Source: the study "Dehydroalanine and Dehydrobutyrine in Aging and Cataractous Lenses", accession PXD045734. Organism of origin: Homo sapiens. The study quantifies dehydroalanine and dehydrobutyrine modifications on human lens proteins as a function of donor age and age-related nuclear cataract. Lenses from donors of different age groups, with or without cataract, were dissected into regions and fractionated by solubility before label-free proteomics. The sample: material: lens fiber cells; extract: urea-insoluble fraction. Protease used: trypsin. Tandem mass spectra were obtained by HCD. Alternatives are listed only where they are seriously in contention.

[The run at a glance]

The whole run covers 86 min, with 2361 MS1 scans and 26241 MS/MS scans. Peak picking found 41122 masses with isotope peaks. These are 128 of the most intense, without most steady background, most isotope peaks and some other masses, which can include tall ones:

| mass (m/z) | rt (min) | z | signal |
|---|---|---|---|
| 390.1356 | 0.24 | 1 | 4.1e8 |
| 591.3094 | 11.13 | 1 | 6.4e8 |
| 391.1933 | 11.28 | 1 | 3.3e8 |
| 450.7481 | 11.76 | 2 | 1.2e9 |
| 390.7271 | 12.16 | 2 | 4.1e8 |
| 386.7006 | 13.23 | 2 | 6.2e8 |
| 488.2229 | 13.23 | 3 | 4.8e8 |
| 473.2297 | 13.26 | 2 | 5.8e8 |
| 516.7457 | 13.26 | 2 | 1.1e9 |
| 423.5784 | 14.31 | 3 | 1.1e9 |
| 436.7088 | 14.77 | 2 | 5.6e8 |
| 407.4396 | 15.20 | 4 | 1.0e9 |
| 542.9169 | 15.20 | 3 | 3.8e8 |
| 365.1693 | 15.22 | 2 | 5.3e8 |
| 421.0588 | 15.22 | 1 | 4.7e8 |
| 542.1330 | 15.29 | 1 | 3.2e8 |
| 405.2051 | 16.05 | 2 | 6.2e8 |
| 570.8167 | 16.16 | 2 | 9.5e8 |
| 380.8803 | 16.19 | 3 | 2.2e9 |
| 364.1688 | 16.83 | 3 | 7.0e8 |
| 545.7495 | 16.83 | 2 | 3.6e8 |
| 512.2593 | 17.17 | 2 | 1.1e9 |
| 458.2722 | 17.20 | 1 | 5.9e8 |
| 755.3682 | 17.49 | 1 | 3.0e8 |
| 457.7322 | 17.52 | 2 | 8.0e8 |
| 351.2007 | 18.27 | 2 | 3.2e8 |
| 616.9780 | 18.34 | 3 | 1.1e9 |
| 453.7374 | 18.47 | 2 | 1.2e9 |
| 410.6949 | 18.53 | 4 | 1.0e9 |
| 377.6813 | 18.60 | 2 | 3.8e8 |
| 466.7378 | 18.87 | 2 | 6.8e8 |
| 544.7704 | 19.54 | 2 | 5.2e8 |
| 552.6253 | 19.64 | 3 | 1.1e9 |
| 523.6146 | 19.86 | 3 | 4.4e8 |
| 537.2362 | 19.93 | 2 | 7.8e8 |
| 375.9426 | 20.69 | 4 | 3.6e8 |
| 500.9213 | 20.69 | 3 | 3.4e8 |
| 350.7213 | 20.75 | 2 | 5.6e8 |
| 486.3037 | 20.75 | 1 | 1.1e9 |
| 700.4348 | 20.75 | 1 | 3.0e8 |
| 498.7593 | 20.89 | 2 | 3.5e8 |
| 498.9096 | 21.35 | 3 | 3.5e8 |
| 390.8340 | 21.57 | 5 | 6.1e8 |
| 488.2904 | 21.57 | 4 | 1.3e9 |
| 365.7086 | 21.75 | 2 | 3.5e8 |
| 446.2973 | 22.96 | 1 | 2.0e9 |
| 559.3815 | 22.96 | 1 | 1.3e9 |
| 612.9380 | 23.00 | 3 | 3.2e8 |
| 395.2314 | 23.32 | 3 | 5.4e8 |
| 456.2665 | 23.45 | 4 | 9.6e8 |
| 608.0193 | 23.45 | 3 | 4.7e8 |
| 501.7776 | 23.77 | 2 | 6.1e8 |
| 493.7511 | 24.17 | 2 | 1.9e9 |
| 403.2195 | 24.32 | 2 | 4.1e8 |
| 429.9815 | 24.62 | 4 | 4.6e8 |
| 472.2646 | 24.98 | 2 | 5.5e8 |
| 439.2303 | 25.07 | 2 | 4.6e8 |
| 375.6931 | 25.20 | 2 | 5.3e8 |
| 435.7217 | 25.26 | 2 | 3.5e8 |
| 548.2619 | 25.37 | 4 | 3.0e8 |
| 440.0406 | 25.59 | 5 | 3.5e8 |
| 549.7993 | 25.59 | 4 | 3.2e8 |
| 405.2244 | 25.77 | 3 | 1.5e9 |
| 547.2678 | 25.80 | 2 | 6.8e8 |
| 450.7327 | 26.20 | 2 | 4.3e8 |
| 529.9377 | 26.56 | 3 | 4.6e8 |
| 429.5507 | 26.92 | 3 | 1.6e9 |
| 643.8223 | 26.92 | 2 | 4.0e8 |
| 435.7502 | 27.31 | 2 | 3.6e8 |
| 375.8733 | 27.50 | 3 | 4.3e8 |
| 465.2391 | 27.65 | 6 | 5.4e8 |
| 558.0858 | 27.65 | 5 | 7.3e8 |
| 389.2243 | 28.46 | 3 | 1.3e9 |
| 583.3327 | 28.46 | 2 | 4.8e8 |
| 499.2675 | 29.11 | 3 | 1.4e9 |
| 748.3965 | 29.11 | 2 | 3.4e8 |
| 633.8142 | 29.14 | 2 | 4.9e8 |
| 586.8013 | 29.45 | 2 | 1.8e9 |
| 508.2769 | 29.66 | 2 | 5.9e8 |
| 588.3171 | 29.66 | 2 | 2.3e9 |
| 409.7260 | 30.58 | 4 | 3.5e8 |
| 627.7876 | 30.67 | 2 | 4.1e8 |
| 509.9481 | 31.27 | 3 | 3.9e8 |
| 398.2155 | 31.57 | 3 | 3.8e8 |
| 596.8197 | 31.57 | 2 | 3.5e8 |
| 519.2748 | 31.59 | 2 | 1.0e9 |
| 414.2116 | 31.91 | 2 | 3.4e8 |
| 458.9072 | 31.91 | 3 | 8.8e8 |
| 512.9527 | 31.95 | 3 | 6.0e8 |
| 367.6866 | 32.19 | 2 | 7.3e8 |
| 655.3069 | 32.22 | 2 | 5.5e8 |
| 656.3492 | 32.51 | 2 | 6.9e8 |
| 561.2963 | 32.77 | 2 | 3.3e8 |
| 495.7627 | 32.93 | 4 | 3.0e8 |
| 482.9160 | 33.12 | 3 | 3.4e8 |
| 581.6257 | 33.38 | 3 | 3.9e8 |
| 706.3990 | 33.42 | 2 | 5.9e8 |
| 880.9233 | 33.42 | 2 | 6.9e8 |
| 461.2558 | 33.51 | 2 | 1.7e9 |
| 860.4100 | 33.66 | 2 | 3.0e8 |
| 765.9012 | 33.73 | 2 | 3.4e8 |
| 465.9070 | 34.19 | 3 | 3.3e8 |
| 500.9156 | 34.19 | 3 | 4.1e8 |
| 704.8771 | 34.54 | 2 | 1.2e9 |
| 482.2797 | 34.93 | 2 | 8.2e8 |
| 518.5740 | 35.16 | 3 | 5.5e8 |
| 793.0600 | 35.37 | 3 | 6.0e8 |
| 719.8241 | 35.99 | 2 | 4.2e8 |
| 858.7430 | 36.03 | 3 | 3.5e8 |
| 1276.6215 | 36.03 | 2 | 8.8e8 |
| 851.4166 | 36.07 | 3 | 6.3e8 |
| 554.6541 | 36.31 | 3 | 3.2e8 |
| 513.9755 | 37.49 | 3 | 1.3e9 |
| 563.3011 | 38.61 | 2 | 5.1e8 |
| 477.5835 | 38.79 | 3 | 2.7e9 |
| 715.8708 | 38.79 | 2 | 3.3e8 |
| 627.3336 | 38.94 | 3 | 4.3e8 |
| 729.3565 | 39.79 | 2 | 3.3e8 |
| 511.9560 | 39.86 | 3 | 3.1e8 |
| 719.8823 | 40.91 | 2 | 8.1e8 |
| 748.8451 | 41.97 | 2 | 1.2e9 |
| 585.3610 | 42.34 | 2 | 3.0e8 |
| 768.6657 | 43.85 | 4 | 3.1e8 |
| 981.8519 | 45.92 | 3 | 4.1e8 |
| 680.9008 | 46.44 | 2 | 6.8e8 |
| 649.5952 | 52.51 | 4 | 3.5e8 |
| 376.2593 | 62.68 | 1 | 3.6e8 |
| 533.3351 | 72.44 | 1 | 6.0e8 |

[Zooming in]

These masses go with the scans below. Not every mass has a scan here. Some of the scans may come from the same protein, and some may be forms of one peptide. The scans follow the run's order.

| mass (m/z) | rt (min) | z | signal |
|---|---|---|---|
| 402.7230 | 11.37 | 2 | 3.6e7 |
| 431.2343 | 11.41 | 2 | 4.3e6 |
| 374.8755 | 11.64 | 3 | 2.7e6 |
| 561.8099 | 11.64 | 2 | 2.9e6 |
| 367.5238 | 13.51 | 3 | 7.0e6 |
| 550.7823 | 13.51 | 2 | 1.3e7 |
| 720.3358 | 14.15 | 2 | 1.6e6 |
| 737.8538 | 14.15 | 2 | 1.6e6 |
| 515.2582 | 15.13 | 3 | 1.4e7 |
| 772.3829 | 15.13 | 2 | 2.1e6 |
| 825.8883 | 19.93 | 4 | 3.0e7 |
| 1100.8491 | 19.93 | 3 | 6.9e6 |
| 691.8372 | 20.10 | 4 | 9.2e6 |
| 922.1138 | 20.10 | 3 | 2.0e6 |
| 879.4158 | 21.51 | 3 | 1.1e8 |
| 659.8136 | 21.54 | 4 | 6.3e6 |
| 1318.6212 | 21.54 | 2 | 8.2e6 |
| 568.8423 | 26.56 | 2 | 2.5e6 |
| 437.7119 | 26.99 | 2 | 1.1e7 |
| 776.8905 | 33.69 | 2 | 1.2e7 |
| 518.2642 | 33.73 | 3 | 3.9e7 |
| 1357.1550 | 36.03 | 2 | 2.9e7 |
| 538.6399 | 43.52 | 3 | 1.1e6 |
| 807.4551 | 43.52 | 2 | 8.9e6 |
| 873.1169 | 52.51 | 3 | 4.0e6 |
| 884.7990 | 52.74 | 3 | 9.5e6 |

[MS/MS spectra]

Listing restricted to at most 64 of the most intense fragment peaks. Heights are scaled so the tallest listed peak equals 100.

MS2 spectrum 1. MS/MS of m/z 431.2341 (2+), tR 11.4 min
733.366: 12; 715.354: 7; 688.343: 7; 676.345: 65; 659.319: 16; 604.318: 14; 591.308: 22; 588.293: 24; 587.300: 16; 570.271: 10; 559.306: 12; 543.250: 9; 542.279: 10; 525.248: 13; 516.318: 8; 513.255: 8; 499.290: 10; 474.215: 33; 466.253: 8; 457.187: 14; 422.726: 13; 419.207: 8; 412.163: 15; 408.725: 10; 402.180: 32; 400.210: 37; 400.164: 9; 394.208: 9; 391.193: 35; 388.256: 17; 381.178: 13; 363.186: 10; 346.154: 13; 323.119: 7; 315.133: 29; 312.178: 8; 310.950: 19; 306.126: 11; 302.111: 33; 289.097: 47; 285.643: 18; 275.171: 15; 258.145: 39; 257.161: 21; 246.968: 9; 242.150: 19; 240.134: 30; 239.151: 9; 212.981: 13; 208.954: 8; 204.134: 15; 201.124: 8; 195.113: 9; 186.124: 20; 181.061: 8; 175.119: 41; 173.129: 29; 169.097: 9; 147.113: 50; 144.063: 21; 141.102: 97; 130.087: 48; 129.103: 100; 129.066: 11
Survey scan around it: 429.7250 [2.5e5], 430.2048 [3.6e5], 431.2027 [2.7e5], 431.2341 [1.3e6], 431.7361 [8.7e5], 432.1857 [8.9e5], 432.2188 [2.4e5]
Rank 1: [+57.0215]-KC[+57.0215]QIAGK (65%); alternatively [+57.0215]-KC[+57.0215]IQAGK (10%)
The peaks leave doubt about the order of one residue pair.
Ions assigned (best match):
- 147.113: y1
- 204.134: y2
- 275.171: y3
- 388.256: y4
- 516.318: y5
- 676.345: y6
- 186.124: b1
- 346.154: b2
- 474.215: b3
- 587.300: b4
- 715.354: b6
- 129.103: y1-H2O
- 130.087: y1-NH3
- 257.161: y3-H2O
- 258.145: y3-NH3
- 499.290: y5-NH3
- 659.319: y6-NH3
- 457.187: b3-NH3
- 570.271: b4-NH3
- 285.643: b4-NH3^2+
- 559.306: a4
- 242.150: internal-IAG
- 402.180: internal-C[+57.0215]QI

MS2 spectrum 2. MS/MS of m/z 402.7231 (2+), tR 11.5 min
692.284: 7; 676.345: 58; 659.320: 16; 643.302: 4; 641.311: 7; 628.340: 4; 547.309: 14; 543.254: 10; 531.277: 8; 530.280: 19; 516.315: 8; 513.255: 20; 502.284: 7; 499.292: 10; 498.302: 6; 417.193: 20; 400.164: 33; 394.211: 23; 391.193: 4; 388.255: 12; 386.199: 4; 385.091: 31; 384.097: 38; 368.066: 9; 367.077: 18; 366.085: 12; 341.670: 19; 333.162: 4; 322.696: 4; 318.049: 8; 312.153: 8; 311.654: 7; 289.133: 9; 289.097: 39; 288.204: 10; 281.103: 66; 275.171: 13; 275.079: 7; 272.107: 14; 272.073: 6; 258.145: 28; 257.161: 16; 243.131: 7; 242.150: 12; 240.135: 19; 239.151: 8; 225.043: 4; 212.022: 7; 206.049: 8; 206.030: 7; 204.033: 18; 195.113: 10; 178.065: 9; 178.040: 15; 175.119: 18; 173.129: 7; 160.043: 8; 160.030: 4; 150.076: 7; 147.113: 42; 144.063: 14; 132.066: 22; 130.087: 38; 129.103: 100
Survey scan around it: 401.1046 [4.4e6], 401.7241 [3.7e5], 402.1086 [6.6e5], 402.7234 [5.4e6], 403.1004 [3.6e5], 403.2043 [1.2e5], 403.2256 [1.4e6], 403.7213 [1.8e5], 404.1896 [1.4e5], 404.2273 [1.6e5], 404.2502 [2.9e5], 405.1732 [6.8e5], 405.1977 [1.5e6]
Rank 1: KC[+57.0215]QIAGK (45%); alternatively KC[+57.0215]IQAGK (30%)
The peaks leave doubt about the order of one residue pair.
Ions assigned (best match):
- 147.113: y1
- 275.171: y3
- 388.255: y4
- 516.315: y5
- 676.345: y6
- 289.133: b2
- 417.193: b3
- 530.280: b4
- 129.103: y1-H2O
- 130.087: y1-NH3
- 257.161: y3-H2O
- 258.145: y3-NH3
- 499.292: y5-NH3
- 659.320: y6-NH3
- 272.107: b2-NH3
- 400.164: b3-NH3
- 513.255: b4-NH3
- 641.311: b6-NH3
- 502.284: a4
- 394.211: parent-NH3^2+
- 242.150: internal-IAG

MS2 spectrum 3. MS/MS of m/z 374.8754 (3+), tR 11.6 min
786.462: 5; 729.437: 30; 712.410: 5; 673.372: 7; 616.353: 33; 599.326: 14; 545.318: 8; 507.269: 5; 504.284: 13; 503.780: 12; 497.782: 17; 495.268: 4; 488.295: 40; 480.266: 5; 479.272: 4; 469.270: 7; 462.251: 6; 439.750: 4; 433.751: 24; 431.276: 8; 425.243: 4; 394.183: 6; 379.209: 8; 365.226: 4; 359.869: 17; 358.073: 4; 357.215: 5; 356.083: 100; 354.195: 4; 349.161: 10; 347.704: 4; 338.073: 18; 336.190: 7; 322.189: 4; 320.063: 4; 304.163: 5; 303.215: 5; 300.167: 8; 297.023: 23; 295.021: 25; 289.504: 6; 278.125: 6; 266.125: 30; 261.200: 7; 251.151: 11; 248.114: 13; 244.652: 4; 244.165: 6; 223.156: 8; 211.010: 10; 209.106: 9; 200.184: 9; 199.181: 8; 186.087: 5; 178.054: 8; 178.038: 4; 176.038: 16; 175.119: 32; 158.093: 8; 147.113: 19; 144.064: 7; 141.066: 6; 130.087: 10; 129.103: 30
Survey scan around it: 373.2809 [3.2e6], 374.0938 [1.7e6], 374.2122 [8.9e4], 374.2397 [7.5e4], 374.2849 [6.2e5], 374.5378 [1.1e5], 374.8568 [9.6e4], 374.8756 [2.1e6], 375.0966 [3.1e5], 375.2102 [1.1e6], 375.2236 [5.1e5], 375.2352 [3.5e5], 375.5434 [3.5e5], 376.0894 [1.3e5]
Rank 1: [+57.0215]-AGAHLQGGAKR (90%)
Protein: Glyceraldehyde-3-phosphate dehydrogenase (GAPDH, P04406)
Ions assigned:
- 175.119: y1
- 303.215: y2
- 431.276: y4
- 488.295: y5
- 244.652: y5^2+
- 616.353: y6
- 729.437: y7
- 365.226: y7^2+
- 433.751: y8^2+
- 289.504: y8^3+
- 469.270: y9^2+
- 497.782: y10^2+
- 186.087: b2
- 394.183: b4
- 507.269: b5
- 599.326: y6-NH3
- 300.167: y6-NH3^2+
- 712.410: y7-NH3
- 425.243: y8-NH3^2+
- 158.093: a2
- 479.272: a5
- 266.125: internal-GAH
- 322.189: internal-AHL
- 379.209: internal-HLQ

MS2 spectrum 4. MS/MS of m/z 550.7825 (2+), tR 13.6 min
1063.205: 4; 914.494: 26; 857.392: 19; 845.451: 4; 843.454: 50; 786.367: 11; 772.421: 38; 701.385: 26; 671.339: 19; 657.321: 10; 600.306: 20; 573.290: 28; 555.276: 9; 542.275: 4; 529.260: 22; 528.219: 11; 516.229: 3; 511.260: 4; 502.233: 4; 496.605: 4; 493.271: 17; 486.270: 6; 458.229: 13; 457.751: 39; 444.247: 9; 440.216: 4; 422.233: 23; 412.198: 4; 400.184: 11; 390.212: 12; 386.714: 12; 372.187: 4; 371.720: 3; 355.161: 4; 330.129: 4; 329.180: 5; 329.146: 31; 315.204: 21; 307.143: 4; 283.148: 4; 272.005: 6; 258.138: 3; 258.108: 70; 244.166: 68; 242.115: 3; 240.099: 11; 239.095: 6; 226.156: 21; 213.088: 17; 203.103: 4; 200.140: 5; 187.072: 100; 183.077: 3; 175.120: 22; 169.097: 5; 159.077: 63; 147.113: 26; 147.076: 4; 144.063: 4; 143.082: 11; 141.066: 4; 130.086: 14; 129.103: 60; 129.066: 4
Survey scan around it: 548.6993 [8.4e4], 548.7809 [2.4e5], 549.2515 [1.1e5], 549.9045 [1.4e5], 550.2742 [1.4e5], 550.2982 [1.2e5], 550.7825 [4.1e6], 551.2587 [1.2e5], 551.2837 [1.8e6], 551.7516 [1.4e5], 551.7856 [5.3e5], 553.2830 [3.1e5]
Rank 1: DAAAAKEEAPK (99%)
Protein: Brain acid soluble protein 1 (BASP1, P80723)
Ions assigned:
- 147.113: y1
- 244.166: y2
- 315.204: y3
- 444.247: y4
- 573.290: y5
- 701.385: y6
- 772.421: y7
- 386.714: y7^2+
- 843.454: y8
- 422.233: y8^2+
- 914.494: y9
- 457.751: y9^2+
- 493.271: y10^2+
- 187.072: b2
- 258.108: b3
- 329.146: b4
- 400.184: b5
- 657.321: b7
- 786.367: b8
- 857.392: b9
- 129.103: y1-H2O
- 130.086: y1-NH3
- 226.156: y2-H2O
- 555.276: y5-H2O
- 240.099: b3-H2O
- 159.077: a2
- 372.187: a5
- 542.275: parent-NH3^2+
- 143.082: internal-AA
- 169.097: internal-AP
- 200.140: internal-AK
- 329.180: internal-AKE
- 330.129: internal-EEA

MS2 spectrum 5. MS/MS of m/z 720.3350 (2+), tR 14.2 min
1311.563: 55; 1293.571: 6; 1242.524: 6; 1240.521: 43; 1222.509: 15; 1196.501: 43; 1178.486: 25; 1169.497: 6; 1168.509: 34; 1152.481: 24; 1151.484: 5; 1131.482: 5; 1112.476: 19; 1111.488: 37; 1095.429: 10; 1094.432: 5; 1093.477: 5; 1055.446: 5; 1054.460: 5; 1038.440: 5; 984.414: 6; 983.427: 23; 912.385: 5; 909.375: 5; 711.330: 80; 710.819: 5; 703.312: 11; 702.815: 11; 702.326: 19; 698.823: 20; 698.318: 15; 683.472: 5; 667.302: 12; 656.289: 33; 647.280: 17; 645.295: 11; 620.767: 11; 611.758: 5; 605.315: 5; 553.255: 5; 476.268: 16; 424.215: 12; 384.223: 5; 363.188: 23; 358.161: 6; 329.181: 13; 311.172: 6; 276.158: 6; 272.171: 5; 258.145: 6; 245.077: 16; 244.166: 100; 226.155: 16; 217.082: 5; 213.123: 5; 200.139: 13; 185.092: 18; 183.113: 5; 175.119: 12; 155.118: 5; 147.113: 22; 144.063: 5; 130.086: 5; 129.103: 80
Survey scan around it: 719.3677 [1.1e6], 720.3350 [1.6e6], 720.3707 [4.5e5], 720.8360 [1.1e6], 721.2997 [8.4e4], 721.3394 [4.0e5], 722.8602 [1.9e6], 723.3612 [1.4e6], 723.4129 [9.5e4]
Rank 1: KAEGAATEEEGTPK, carrying a sodium ion in place of a proton (+21.982 Da) at an undetermined site (90%)
Protein: Brain acid soluble protein 1 (BASP1, P80723)
Ions assigned:
- 147.113: y1
- 244.166: y2
- 912.385: y8
- 983.427: y9
- 1054.460: y10
- 1111.488: y11
- 1240.521: y12
- 620.767: y12^2+
- 1311.563: y13
- 656.289: y13^2+
- 200.139: b2
- 329.181: b3
- 909.375: b9
- 1038.440: b10
- 1196.501: b12
- 1293.571: b13
- 647.280: b13^2+
- 129.103: y1-H2O
- 130.086: y1-NH3
- 226.155: y2-H2O
- 384.223: y4-H2O
- 1093.477: y11-H2O
- 1222.509: y12-H2O
- 611.758: y12-H2O^2+
- 183.113: b2-NH3
- 311.172: b3-H2O
- 1178.486: b12-H2O
- 1168.509: a12
- 711.330: parent-H2O^2+

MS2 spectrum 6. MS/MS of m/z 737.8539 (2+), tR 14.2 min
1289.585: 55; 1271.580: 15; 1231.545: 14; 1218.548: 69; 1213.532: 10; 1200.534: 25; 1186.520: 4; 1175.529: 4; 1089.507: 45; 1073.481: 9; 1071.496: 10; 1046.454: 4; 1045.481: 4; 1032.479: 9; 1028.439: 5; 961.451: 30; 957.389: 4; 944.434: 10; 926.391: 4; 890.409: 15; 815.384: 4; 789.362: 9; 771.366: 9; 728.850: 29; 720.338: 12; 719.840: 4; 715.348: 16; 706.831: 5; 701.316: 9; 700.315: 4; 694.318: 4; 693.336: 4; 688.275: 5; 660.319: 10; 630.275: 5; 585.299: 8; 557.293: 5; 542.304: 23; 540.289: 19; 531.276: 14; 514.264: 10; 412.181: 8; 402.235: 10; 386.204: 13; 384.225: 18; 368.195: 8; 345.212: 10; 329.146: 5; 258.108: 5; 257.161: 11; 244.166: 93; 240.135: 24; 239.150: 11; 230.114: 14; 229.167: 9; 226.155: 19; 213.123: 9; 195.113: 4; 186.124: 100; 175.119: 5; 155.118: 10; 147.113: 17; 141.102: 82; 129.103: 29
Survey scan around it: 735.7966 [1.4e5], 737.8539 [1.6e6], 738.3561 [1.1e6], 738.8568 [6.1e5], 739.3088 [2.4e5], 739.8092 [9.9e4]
Relative to scan 5, this peptide measures about 35.04 Da heavier. The peaks in common include that scan's y1 and y2. Moved by the same mass: scan 5's b9 to 944.434, b10 to 1073.481, b12 to 1231.545, y10 to 1089.507 (y11 here).
Rank 1: [+57.0215]-KAEGAATEEEGTPK (85%)
Protein: Brain acid soluble protein 1 (BASP1, P80723)
Ions assigned:
- 147.113: y1
- 244.166: y2
- 345.212: y3
- 402.235: y4
- 531.276: y5
- 660.319: y6
- 789.362: y7
- 890.409: y8
- 961.451: y9
- 1032.479: y10
- 1089.507: y11
- 1218.548: y12
- 1289.585: y13
- 186.124: b1
- 257.161: b2
- 386.204: b3
- 514.264: b5
- 585.299: b6
- 815.384: b8
- 944.434: b9
- 1073.481: b10
- 1231.545: b12
- 129.103: y1-H2O
- 226.155: y2-H2O
- 384.225: y4-H2O
- 1071.496: y11-H2O
- 1200.534: y12-H2O
- 1271.580: y13-H2O
- 239.150: b2-H2O
- 240.135: b2-NH3
- 368.195: b3-H2O
- 1213.532: b12-H2O
- 229.167: a2
- 1045.481: a10
- 728.850: parent-H2O^2+
- 258.108: internal-AEG
- 329.146: internal-AEGA

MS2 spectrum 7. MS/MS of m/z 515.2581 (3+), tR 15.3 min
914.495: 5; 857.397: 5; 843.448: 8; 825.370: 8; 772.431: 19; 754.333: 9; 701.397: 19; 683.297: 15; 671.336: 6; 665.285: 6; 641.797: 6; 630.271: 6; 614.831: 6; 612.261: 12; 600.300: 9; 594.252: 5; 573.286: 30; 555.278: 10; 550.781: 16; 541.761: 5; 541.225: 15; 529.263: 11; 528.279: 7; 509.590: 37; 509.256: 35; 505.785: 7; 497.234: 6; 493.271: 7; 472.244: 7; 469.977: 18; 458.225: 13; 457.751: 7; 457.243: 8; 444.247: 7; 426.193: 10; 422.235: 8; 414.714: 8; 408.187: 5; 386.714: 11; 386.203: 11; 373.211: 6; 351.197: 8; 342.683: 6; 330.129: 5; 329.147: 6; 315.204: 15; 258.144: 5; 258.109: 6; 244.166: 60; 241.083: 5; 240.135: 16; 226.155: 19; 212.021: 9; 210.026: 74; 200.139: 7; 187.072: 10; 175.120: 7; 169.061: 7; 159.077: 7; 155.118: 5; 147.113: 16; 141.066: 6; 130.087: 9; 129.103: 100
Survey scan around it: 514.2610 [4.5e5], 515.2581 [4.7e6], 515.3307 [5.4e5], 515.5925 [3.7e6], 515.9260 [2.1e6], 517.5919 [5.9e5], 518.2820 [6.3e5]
Compared with scan 4, the neutral mass is about 443.20 Da heavier. Shared peaks include that scan's y5, y7, y7^2+, y8, y8^2+, y9, y9^2+ and y10^2+. Moved by the same mass: scan 4's b2 to 630.271 (b6 here).
Rank 1: EGEKDAAAAKEEAPK (99%)
Protein: Brain acid soluble protein 1 (BASP1, P80723)
Ions assigned:
- 147.113: y1
- 244.166: y2
- 315.204: y3
- 444.247: y4
- 573.286: y5
- 351.197: y6^2+
- 772.431: y7
- 386.714: y7^2+
- 843.448: y8
- 422.235: y8^2+
- 914.495: y9
- 457.751: y9^2+
- 493.271: y10^2+
- 550.781: y11^2+
- 614.831: y12^2+
- 472.244: y14^3+
- 187.072: b2
- 630.271: b6
- 129.103: y1-H2O
- 130.087: y1-NH3
- 226.155: y2-H2O
- 555.278: y5-H2O
- 342.683: y6-NH3^2+
- 169.061: b2-H2O
- 426.193: b4-H2O
- 541.225: b5-H2O
- 612.261: b6-H2O
- 683.297: b7-H2O
- 754.333: b8-H2O
- 825.370: b9-H2O
- 541.761: b11-H2O^2+
- 641.797: b13-H2O^2+
- 159.077: a2
- 509.256: parent-H2O^3+
- 509.590: parent-NH3^3+
- 200.139: internal-AK
- 240.135: internal-EK-H2O
- 258.109: internal-DAA
- 258.144: internal-EK
- 329.147: internal-DAAA
- 330.129: internal-EEA
- 386.203: internal-KDAA
- 458.225: internal-AKEE

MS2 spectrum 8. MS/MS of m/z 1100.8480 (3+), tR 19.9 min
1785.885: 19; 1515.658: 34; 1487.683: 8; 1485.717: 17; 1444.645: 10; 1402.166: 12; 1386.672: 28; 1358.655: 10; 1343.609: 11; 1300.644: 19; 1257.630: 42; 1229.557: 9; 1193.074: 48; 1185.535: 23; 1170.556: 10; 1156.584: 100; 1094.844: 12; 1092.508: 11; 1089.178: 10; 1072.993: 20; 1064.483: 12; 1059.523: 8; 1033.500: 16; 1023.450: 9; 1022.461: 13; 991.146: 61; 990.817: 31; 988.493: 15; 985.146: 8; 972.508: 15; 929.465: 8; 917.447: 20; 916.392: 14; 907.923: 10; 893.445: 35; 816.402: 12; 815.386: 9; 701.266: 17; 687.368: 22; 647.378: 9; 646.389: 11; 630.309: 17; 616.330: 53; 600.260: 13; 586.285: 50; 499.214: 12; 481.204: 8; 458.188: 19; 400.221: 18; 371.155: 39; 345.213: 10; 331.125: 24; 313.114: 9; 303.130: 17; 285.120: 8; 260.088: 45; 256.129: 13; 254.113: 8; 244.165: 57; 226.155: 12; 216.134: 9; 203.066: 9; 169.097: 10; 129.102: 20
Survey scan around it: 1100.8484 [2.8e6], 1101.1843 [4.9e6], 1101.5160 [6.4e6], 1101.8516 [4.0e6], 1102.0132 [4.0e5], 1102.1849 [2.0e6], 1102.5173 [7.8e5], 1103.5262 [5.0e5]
Rank 1: SDGAPASDSKPGSSEAAPSSKETPAATEAPSSTPK (99%)
Protein: Brain acid soluble protein 1 (BASP1, P80723)
Ions assigned:
- 244.165: y2
- 345.213: y3
- 616.330: y6
- 687.368: y7
- 816.402: y8
- 988.493: y10
- 1059.523: y11
- 1156.584: y12
- 1257.630: y13
- 1386.672: y14
- 1785.885: y18
- 893.445: y18^2+
- 1193.074: y25^2+
- 1300.644: y27^2+
- 1485.717: y31^2+
- 1033.500: y33^3+
- 203.066: b2
- 260.088: b3
- 331.125: b4
- 499.214: b6
- 701.266: b8
- 916.392: b10
- 1515.658: b17
- 1022.461: b22^2+
- 129.102: y1-H2O
- 226.155: y2-H2O
- 313.114: b4-H2O
- 481.204: b6-H2O
- 303.130: a4
- 1094.844: parent-H2O^3+
- 169.097: internal-AP
- 216.134: internal-SK
- 256.129: internal-PAS
- 371.155: internal-PASD
- 400.221: internal-PSSK
- 458.188: internal-PASDS
- 586.285: internal-PASDSK
- 630.309: internal-PSSKET

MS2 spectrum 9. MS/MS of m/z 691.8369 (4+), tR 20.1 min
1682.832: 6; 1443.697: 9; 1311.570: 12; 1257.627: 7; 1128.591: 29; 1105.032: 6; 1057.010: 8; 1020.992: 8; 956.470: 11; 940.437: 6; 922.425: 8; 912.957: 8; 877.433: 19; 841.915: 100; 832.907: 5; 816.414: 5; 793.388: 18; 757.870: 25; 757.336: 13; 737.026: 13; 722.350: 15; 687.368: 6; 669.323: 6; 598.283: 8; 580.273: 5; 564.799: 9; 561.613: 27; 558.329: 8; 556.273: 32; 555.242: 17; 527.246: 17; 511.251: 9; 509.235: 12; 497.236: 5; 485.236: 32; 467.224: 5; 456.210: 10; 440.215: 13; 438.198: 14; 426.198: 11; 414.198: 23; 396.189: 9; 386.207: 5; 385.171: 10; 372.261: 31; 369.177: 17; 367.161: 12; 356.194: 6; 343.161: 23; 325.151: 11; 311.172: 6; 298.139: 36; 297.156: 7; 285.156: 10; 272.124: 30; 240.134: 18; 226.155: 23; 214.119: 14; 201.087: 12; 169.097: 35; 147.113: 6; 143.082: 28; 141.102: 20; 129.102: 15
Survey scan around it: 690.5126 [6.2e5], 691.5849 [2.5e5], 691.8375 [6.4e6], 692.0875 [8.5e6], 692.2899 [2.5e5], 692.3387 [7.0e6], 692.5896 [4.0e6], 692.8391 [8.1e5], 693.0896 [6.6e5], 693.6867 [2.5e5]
Rank 1: AAEAAAAPAESAAPAAGEEPSKEEGEPKK (99%)
Protein: Brain acid soluble protein 1 (BASP1, P80723)
Ions assigned:
- 147.113: y1
- 372.261: y3
- 558.329: y5
- 687.368: y6
- 816.414: y7
- 1128.591: y10
- 564.799: y10^2+
- 1257.627: y11
- 1443.697: y13
- 722.350: y13^2+
- 757.870: y14^2+
- 793.388: y15^2+
- 1682.832: y16
- 841.915: y16^2+
- 561.613: y16^3+
- 877.433: y17^2+
- 912.957: y18^2+
- 956.470: y19^2+
- 1020.992: y20^2+
- 1105.032: y22^2+
- 737.026: y22^3+
- 143.082: b2
- 272.124: b3
- 343.161: b4
- 414.198: b5
- 485.236: b6
- 556.273: b7
- 940.437: b11
- 129.102: y1-H2O
- 832.907: y16-H2O^2+
- 325.151: b4-H2O
- 396.189: b5-H2O
- 467.224: b6-H2O
- 922.425: b11-H2O
- 141.102: internal-AP-CO
- 169.097: internal-AP
- 201.087: internal-AE
- 214.119: internal-AAA
- 226.155: internal-PK
- 240.134: internal-AAP
- 285.156: internal-AAAA
- 297.156: internal-PAAG
- 298.139: internal-PAE
- 311.172: internal-AAAP
- 369.177: internal-APAE
- 385.171: internal-PAES
- 426.198: internal-PAAGE
- 456.210: internal-PAESA
- 527.246: internal-PAESAA
- 555.242: internal-PAAGEE

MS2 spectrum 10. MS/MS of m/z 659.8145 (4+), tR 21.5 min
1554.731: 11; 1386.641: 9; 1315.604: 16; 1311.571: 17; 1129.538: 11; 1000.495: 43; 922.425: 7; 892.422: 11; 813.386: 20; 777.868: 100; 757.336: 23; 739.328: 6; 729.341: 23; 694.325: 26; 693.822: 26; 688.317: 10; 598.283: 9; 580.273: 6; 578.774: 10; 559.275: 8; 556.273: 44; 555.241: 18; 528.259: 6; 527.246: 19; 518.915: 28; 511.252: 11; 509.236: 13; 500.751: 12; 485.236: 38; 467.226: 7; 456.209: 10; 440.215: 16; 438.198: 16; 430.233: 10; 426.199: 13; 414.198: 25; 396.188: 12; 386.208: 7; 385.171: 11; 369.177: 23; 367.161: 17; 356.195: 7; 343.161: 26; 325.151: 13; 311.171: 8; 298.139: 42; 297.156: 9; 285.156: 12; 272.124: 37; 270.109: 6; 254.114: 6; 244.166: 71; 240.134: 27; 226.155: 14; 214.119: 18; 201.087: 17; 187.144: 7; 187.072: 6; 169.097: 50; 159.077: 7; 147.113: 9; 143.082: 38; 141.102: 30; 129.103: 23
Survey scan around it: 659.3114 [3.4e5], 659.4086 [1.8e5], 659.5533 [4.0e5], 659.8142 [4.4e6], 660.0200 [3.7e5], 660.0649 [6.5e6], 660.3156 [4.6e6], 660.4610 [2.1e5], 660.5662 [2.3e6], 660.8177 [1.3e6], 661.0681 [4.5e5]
Against scan 9, this peptide measures about 128.09 Da lighter. The peaks in common include scan 9's b2, b3, b4, b5, b6, b7 and y1. Shifted by that mass: scan 9's y3 to 244.166 (y2 here), y5 to 430.233 (y4 here), y6 to 559.275 (y5 here), y7 to 688.317 (y6 here), y10 to 1000.495 (y9 here).
Rank 1: AAEAAAAPAESAAPAAGEEPSKEEGEPK (99%)
Protein: Brain acid soluble protein 1 (BASP1, P80723)
Ions assigned:
- 147.113: y1
- 244.166: y2
- 430.233: y4
- 559.275: y5
- 688.317: y6
- 1000.495: y9
- 500.751: y9^2+
- 1129.538: y10
- 1315.604: y12
- 1386.641: y13
- 693.822: y13^2+
- 729.341: y14^2+
- 1554.731: y15
- 777.868: y15^2+
- 518.915: y15^3+
- 813.386: y16^2+
- 892.422: y18^2+
- 694.325: y21^3+
- 143.082: b2
- 272.124: b3
- 343.161: b4
- 414.198: b5
- 485.236: b6
- 556.273: b7
- 129.103: y1-H2O
- 226.155: y2-H2O
- 254.114: b3-H2O
- 325.151: b4-H2O
- 396.188: b5-H2O
- 467.226: b6-H2O
- 922.425: b11-H2O
- 141.102: internal-AP-CO
- 159.077: internal-SA
- 169.097: internal-AP
- 187.072: internal-GE
- 201.087: internal-AE
- 214.119: internal-AAA
- 240.134: internal-AAP
- 285.156: internal-AAAA
- 297.156: internal-PAAG
- 298.139: internal-PAE
- 311.171: internal-AAAP
- 369.177: internal-APAE
- 385.171: internal-PAES
- 426.199: internal-PAAGE
- 456.209: internal-PAESA
- 527.246: internal-PAESAA
- 555.241: internal-PAAGEE

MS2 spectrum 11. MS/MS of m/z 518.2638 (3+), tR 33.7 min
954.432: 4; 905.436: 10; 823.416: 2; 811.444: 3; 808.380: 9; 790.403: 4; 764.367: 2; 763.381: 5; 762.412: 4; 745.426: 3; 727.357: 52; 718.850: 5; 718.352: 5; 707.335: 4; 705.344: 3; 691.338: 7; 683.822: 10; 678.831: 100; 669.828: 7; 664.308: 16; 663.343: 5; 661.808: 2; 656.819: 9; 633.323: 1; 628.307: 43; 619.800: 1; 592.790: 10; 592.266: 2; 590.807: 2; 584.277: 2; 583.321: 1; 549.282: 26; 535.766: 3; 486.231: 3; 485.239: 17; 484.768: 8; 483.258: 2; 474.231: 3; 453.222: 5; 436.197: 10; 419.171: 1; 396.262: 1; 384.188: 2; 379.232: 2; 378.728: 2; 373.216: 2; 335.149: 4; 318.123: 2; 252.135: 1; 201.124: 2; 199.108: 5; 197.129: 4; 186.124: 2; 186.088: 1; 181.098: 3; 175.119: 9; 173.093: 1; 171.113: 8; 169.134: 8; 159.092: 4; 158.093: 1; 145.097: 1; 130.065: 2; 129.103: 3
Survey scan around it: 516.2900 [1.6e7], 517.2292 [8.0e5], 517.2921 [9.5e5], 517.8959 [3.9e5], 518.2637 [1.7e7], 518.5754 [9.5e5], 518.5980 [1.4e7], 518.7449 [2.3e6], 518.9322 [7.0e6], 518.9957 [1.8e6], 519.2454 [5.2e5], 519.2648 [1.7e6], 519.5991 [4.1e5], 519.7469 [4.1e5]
Rank 1: no peptide assigned

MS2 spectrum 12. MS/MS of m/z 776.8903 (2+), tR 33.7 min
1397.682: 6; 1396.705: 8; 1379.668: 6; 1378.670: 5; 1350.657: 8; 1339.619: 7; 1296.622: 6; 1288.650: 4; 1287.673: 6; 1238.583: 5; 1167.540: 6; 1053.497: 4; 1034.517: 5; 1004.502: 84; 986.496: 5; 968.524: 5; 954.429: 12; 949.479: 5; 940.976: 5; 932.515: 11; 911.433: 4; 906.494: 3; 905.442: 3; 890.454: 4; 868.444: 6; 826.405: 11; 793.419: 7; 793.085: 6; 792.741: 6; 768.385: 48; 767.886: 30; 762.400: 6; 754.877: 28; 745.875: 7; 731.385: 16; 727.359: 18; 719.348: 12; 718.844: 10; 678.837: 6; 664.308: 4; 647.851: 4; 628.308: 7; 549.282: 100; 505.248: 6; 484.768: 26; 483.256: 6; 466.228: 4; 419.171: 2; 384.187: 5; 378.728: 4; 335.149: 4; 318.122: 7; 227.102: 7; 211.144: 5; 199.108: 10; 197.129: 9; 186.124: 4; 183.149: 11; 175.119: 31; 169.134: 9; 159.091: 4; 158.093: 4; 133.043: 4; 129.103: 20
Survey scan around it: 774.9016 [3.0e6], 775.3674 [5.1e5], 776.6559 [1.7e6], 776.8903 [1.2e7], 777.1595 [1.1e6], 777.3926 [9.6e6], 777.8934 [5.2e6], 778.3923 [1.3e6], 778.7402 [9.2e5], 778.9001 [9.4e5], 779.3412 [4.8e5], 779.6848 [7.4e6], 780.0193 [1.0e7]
Rank 1: unknown

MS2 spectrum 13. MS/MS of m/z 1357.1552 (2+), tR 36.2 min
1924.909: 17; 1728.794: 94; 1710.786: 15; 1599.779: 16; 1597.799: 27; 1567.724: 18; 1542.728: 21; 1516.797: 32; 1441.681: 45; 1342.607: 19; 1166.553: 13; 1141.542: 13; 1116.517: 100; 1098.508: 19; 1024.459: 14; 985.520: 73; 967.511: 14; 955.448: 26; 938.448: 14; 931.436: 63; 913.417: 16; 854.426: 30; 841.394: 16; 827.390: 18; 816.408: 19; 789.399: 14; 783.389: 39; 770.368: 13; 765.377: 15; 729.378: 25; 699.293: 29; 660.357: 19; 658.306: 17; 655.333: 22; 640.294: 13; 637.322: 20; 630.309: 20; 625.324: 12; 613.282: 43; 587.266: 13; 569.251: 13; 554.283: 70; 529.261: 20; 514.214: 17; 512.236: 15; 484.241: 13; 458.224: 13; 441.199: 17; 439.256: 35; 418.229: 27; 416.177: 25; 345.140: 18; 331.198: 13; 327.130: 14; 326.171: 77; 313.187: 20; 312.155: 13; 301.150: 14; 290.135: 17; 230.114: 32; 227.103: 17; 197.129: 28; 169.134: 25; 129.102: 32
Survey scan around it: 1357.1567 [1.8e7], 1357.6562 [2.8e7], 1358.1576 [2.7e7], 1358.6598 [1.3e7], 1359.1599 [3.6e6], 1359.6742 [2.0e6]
Rank 1: unidentified

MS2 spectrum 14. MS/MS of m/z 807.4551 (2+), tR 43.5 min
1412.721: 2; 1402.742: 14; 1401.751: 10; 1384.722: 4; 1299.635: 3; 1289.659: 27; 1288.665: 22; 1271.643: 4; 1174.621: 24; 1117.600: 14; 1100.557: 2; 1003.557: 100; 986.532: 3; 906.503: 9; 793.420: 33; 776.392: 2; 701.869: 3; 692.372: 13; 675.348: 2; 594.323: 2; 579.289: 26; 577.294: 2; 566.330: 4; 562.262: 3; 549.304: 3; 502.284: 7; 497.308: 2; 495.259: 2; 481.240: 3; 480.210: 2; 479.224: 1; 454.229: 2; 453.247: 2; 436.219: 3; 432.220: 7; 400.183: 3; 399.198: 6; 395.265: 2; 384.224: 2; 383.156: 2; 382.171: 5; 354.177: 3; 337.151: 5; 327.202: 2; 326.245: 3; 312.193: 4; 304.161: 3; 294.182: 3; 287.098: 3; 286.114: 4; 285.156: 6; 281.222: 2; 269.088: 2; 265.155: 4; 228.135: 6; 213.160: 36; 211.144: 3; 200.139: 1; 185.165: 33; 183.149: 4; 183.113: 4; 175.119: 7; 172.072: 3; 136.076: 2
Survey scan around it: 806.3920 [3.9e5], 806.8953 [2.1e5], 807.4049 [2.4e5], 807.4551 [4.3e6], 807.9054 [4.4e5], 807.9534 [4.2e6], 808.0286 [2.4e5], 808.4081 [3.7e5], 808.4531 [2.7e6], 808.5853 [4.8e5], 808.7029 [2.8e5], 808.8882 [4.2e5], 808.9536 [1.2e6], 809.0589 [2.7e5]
Rank 1: LVINGNPITIFQER (99%)
Protein: Glyceraldehyde-3-phosphate dehydrogenase (GAPDH, P04406)
Ions assigned:
- 175.119: y1
- 304.161: y2
- 432.220: y3
- 579.289: y4
- 692.372: y5
- 793.420: y6
- 906.503: y7
- 1003.557: y8
- 502.284: y8^2+
- 1117.600: y9
- 1174.621: y10
- 1288.665: y11
- 1401.751: y12
- 213.160: b2
- 326.245: b3
- 497.308: b5
- 562.262: y4-NH3
- 675.348: y5-NH3
- 776.392: y6-NH3
- 986.532: y8-NH3
- 1271.643: y11-NH3
- 1384.722: y12-NH3
- 594.323: b6-NH3
- 185.165: a2
- 172.072: internal-NG
- 183.149: internal-PI-CO
- 200.139: internal-IN-CO
- 211.144: internal-PI
- 228.135: internal-IN
- 285.156: internal-ING
- 286.114: internal-NGN
- 294.182: internal-PIT-H2O
- 312.193: internal-PIT
- 327.202: internal-VIN
- 384.224: internal-VING
- 399.198: internal-INGN
- 1289.659: y11 13C

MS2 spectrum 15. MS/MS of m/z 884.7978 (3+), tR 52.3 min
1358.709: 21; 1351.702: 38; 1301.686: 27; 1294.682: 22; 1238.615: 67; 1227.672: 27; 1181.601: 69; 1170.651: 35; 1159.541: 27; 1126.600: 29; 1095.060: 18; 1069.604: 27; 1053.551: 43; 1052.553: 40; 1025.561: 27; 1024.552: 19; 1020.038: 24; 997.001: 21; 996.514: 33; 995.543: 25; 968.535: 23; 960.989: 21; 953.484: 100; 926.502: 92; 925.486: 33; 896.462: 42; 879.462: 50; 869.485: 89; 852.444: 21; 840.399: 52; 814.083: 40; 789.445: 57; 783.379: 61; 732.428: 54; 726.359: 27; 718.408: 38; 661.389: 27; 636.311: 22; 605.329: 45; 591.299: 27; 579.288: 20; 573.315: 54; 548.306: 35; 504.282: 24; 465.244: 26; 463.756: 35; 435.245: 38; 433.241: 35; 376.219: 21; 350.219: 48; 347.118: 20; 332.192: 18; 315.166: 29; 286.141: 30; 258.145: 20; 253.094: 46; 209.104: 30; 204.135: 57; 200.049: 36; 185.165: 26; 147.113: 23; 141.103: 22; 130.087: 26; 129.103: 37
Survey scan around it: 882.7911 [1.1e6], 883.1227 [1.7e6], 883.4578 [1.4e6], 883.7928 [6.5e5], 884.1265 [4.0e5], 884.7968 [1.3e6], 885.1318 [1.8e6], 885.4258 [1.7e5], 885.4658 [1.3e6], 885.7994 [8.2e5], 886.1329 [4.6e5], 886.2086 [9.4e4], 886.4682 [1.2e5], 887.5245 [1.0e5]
Rank 1: VIHDNFGIVE[+57.0215]GLMTTVHAITATQK (40%); alternatively VIHD[+57.0215]NFGIVEGLMTTVHAITATQK (10%); alternatively VIHDNFGIVEGLMTTVH[+57.0215]AITATQK (5%); alternatively VIH[+57.0215]DNFGIVEGLMTTVHAITATQK (5%)
The peaks do not settle the modification site.
Protein: Glyceraldehyde-3-phosphate dehydrogenase (GAPDH, P04406), if the peptide is right
Ions assigned (best match):
- 147.113: y1
- 376.219: y3
- 548.306: y5
- 661.389: y6
- 732.428: y7
- 869.485: y8
- 435.245: y8^2+
- 1069.604: y10
- 1170.651: y11
- 1301.686: y12
- 814.083: y22^3+
- 350.219: b3
- 465.244: b4
- 579.288: b5
- 726.359: b6
- 783.379: b7
- 896.462: b8
- 995.543: b9
- 1181.601: b10
- 591.299: b10^2+
- 1238.615: b11
- 1351.702: b12
- 960.989: b17^2+
- 996.514: b18^2+
- 129.103: y1-H2O
- 130.087: y1-NH3
- 258.145: y2-NH3
- 926.502: y17-H2O^2+
- 1095.060: b20-NH3^2+
- 185.165: a2
- 209.104: internal-HA
- 253.094: internal-HD
- 286.141: internal-VE[+57.0215]

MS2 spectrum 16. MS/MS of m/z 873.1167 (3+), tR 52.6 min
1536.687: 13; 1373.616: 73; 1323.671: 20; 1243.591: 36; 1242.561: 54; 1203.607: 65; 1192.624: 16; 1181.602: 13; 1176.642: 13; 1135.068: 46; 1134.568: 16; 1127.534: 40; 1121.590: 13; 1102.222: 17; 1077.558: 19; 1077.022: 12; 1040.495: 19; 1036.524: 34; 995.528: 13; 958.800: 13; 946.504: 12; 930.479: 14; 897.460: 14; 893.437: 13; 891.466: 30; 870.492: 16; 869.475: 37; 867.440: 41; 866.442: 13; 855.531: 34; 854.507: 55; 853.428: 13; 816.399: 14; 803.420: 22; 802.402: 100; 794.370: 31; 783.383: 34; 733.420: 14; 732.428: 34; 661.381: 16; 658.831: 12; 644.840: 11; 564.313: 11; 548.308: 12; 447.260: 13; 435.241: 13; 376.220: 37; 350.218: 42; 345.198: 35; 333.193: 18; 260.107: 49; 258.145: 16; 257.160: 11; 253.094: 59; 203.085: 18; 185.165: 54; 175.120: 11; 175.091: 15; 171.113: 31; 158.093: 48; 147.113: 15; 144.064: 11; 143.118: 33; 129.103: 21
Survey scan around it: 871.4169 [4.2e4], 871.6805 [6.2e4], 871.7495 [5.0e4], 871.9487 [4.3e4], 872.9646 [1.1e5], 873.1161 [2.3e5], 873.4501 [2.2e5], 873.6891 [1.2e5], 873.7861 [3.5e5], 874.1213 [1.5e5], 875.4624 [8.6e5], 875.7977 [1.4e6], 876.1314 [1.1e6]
Rank 1: unknown

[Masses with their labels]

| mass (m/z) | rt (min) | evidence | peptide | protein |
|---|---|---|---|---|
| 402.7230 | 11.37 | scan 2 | KC[+57.0215]QIAGK (only a guess) | - |
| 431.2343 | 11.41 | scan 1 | [+57.0215]-KC[+57.0215]QIAGK (uncertain) | - |
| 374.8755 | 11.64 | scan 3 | [+57.0215]-AGAHLQGGAKR | GAPDH |
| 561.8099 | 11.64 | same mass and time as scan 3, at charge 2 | [+57.0215]-AGAHLQGGAKR | GAPDH |
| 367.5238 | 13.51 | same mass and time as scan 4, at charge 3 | DAAAAKEEAPK | BASP1 |
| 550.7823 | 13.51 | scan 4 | DAAAAKEEAPK | BASP1 |
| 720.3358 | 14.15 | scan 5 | KAEGAATEEEGTPK with a sodium ion in place of a proton (+21.982 Da) (unlocalised) | BASP1 |
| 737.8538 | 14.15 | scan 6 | [+57.0215]-KAEGAATEEEGTPK | BASP1 |
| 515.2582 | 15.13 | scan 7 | EGEKDAAAAKEEAPK | BASP1 |
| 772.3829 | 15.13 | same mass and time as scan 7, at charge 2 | EGEKDAAAAKEEAPK | BASP1 |
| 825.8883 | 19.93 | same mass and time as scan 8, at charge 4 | SDGAPASDSKPGSSEAAPSSKETPAATEAPSSTPK | BASP1 |
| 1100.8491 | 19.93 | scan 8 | SDGAPASDSKPGSSEAAPSSKETPAATEAPSSTPK | BASP1 |
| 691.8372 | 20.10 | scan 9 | AAEAAAAPAESAAPAAGEEPSKEEGEPKK | BASP1 |
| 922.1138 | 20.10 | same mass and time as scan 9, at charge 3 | AAEAAAAPAESAAPAAGEEPSKEEGEPKK | BASP1 |
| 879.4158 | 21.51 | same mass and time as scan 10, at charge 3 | AAEAAAAPAESAAPAAGEEPSKEEGEPK | BASP1 |
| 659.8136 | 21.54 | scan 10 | AAEAAAAPAESAAPAAGEEPSKEEGEPK | BASP1 |
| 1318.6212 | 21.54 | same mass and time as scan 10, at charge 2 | AAEAAAAPAESAAPAAGEEPSKEEGEPK | BASP1 |
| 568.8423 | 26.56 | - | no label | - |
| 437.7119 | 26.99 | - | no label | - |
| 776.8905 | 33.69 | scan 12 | no label | - |
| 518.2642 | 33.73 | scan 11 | no label | - |
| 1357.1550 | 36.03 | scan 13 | no label | - |
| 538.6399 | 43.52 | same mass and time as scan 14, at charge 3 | LVINGNPITIFQER | GAPDH |
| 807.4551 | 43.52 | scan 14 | LVINGNPITIFQER | GAPDH |
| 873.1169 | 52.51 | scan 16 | no label | - |
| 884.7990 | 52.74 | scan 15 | VIHDNFGIVE[+57.0215]GLMTTVHAITATQK (only a guess) | GAPDH, if the peptide is right |

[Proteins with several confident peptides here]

- Scans 3 and 14: 2 peptides of Glyceraldehyde-3-phosphate dehydrogenase (GAPDH, P04406). These scans cover residues 67-80 and 108-118 of its 335 residues. Scan 15 may belong here too.
- Scans 4, 5, 6, 7, 8, 9 and 10: 6 peptides of Brain acid soluble protein 1 (BASP1, P80723). These scans cover residues 25-38, 70-84, 122-150 and 164-198 of its 227 residues.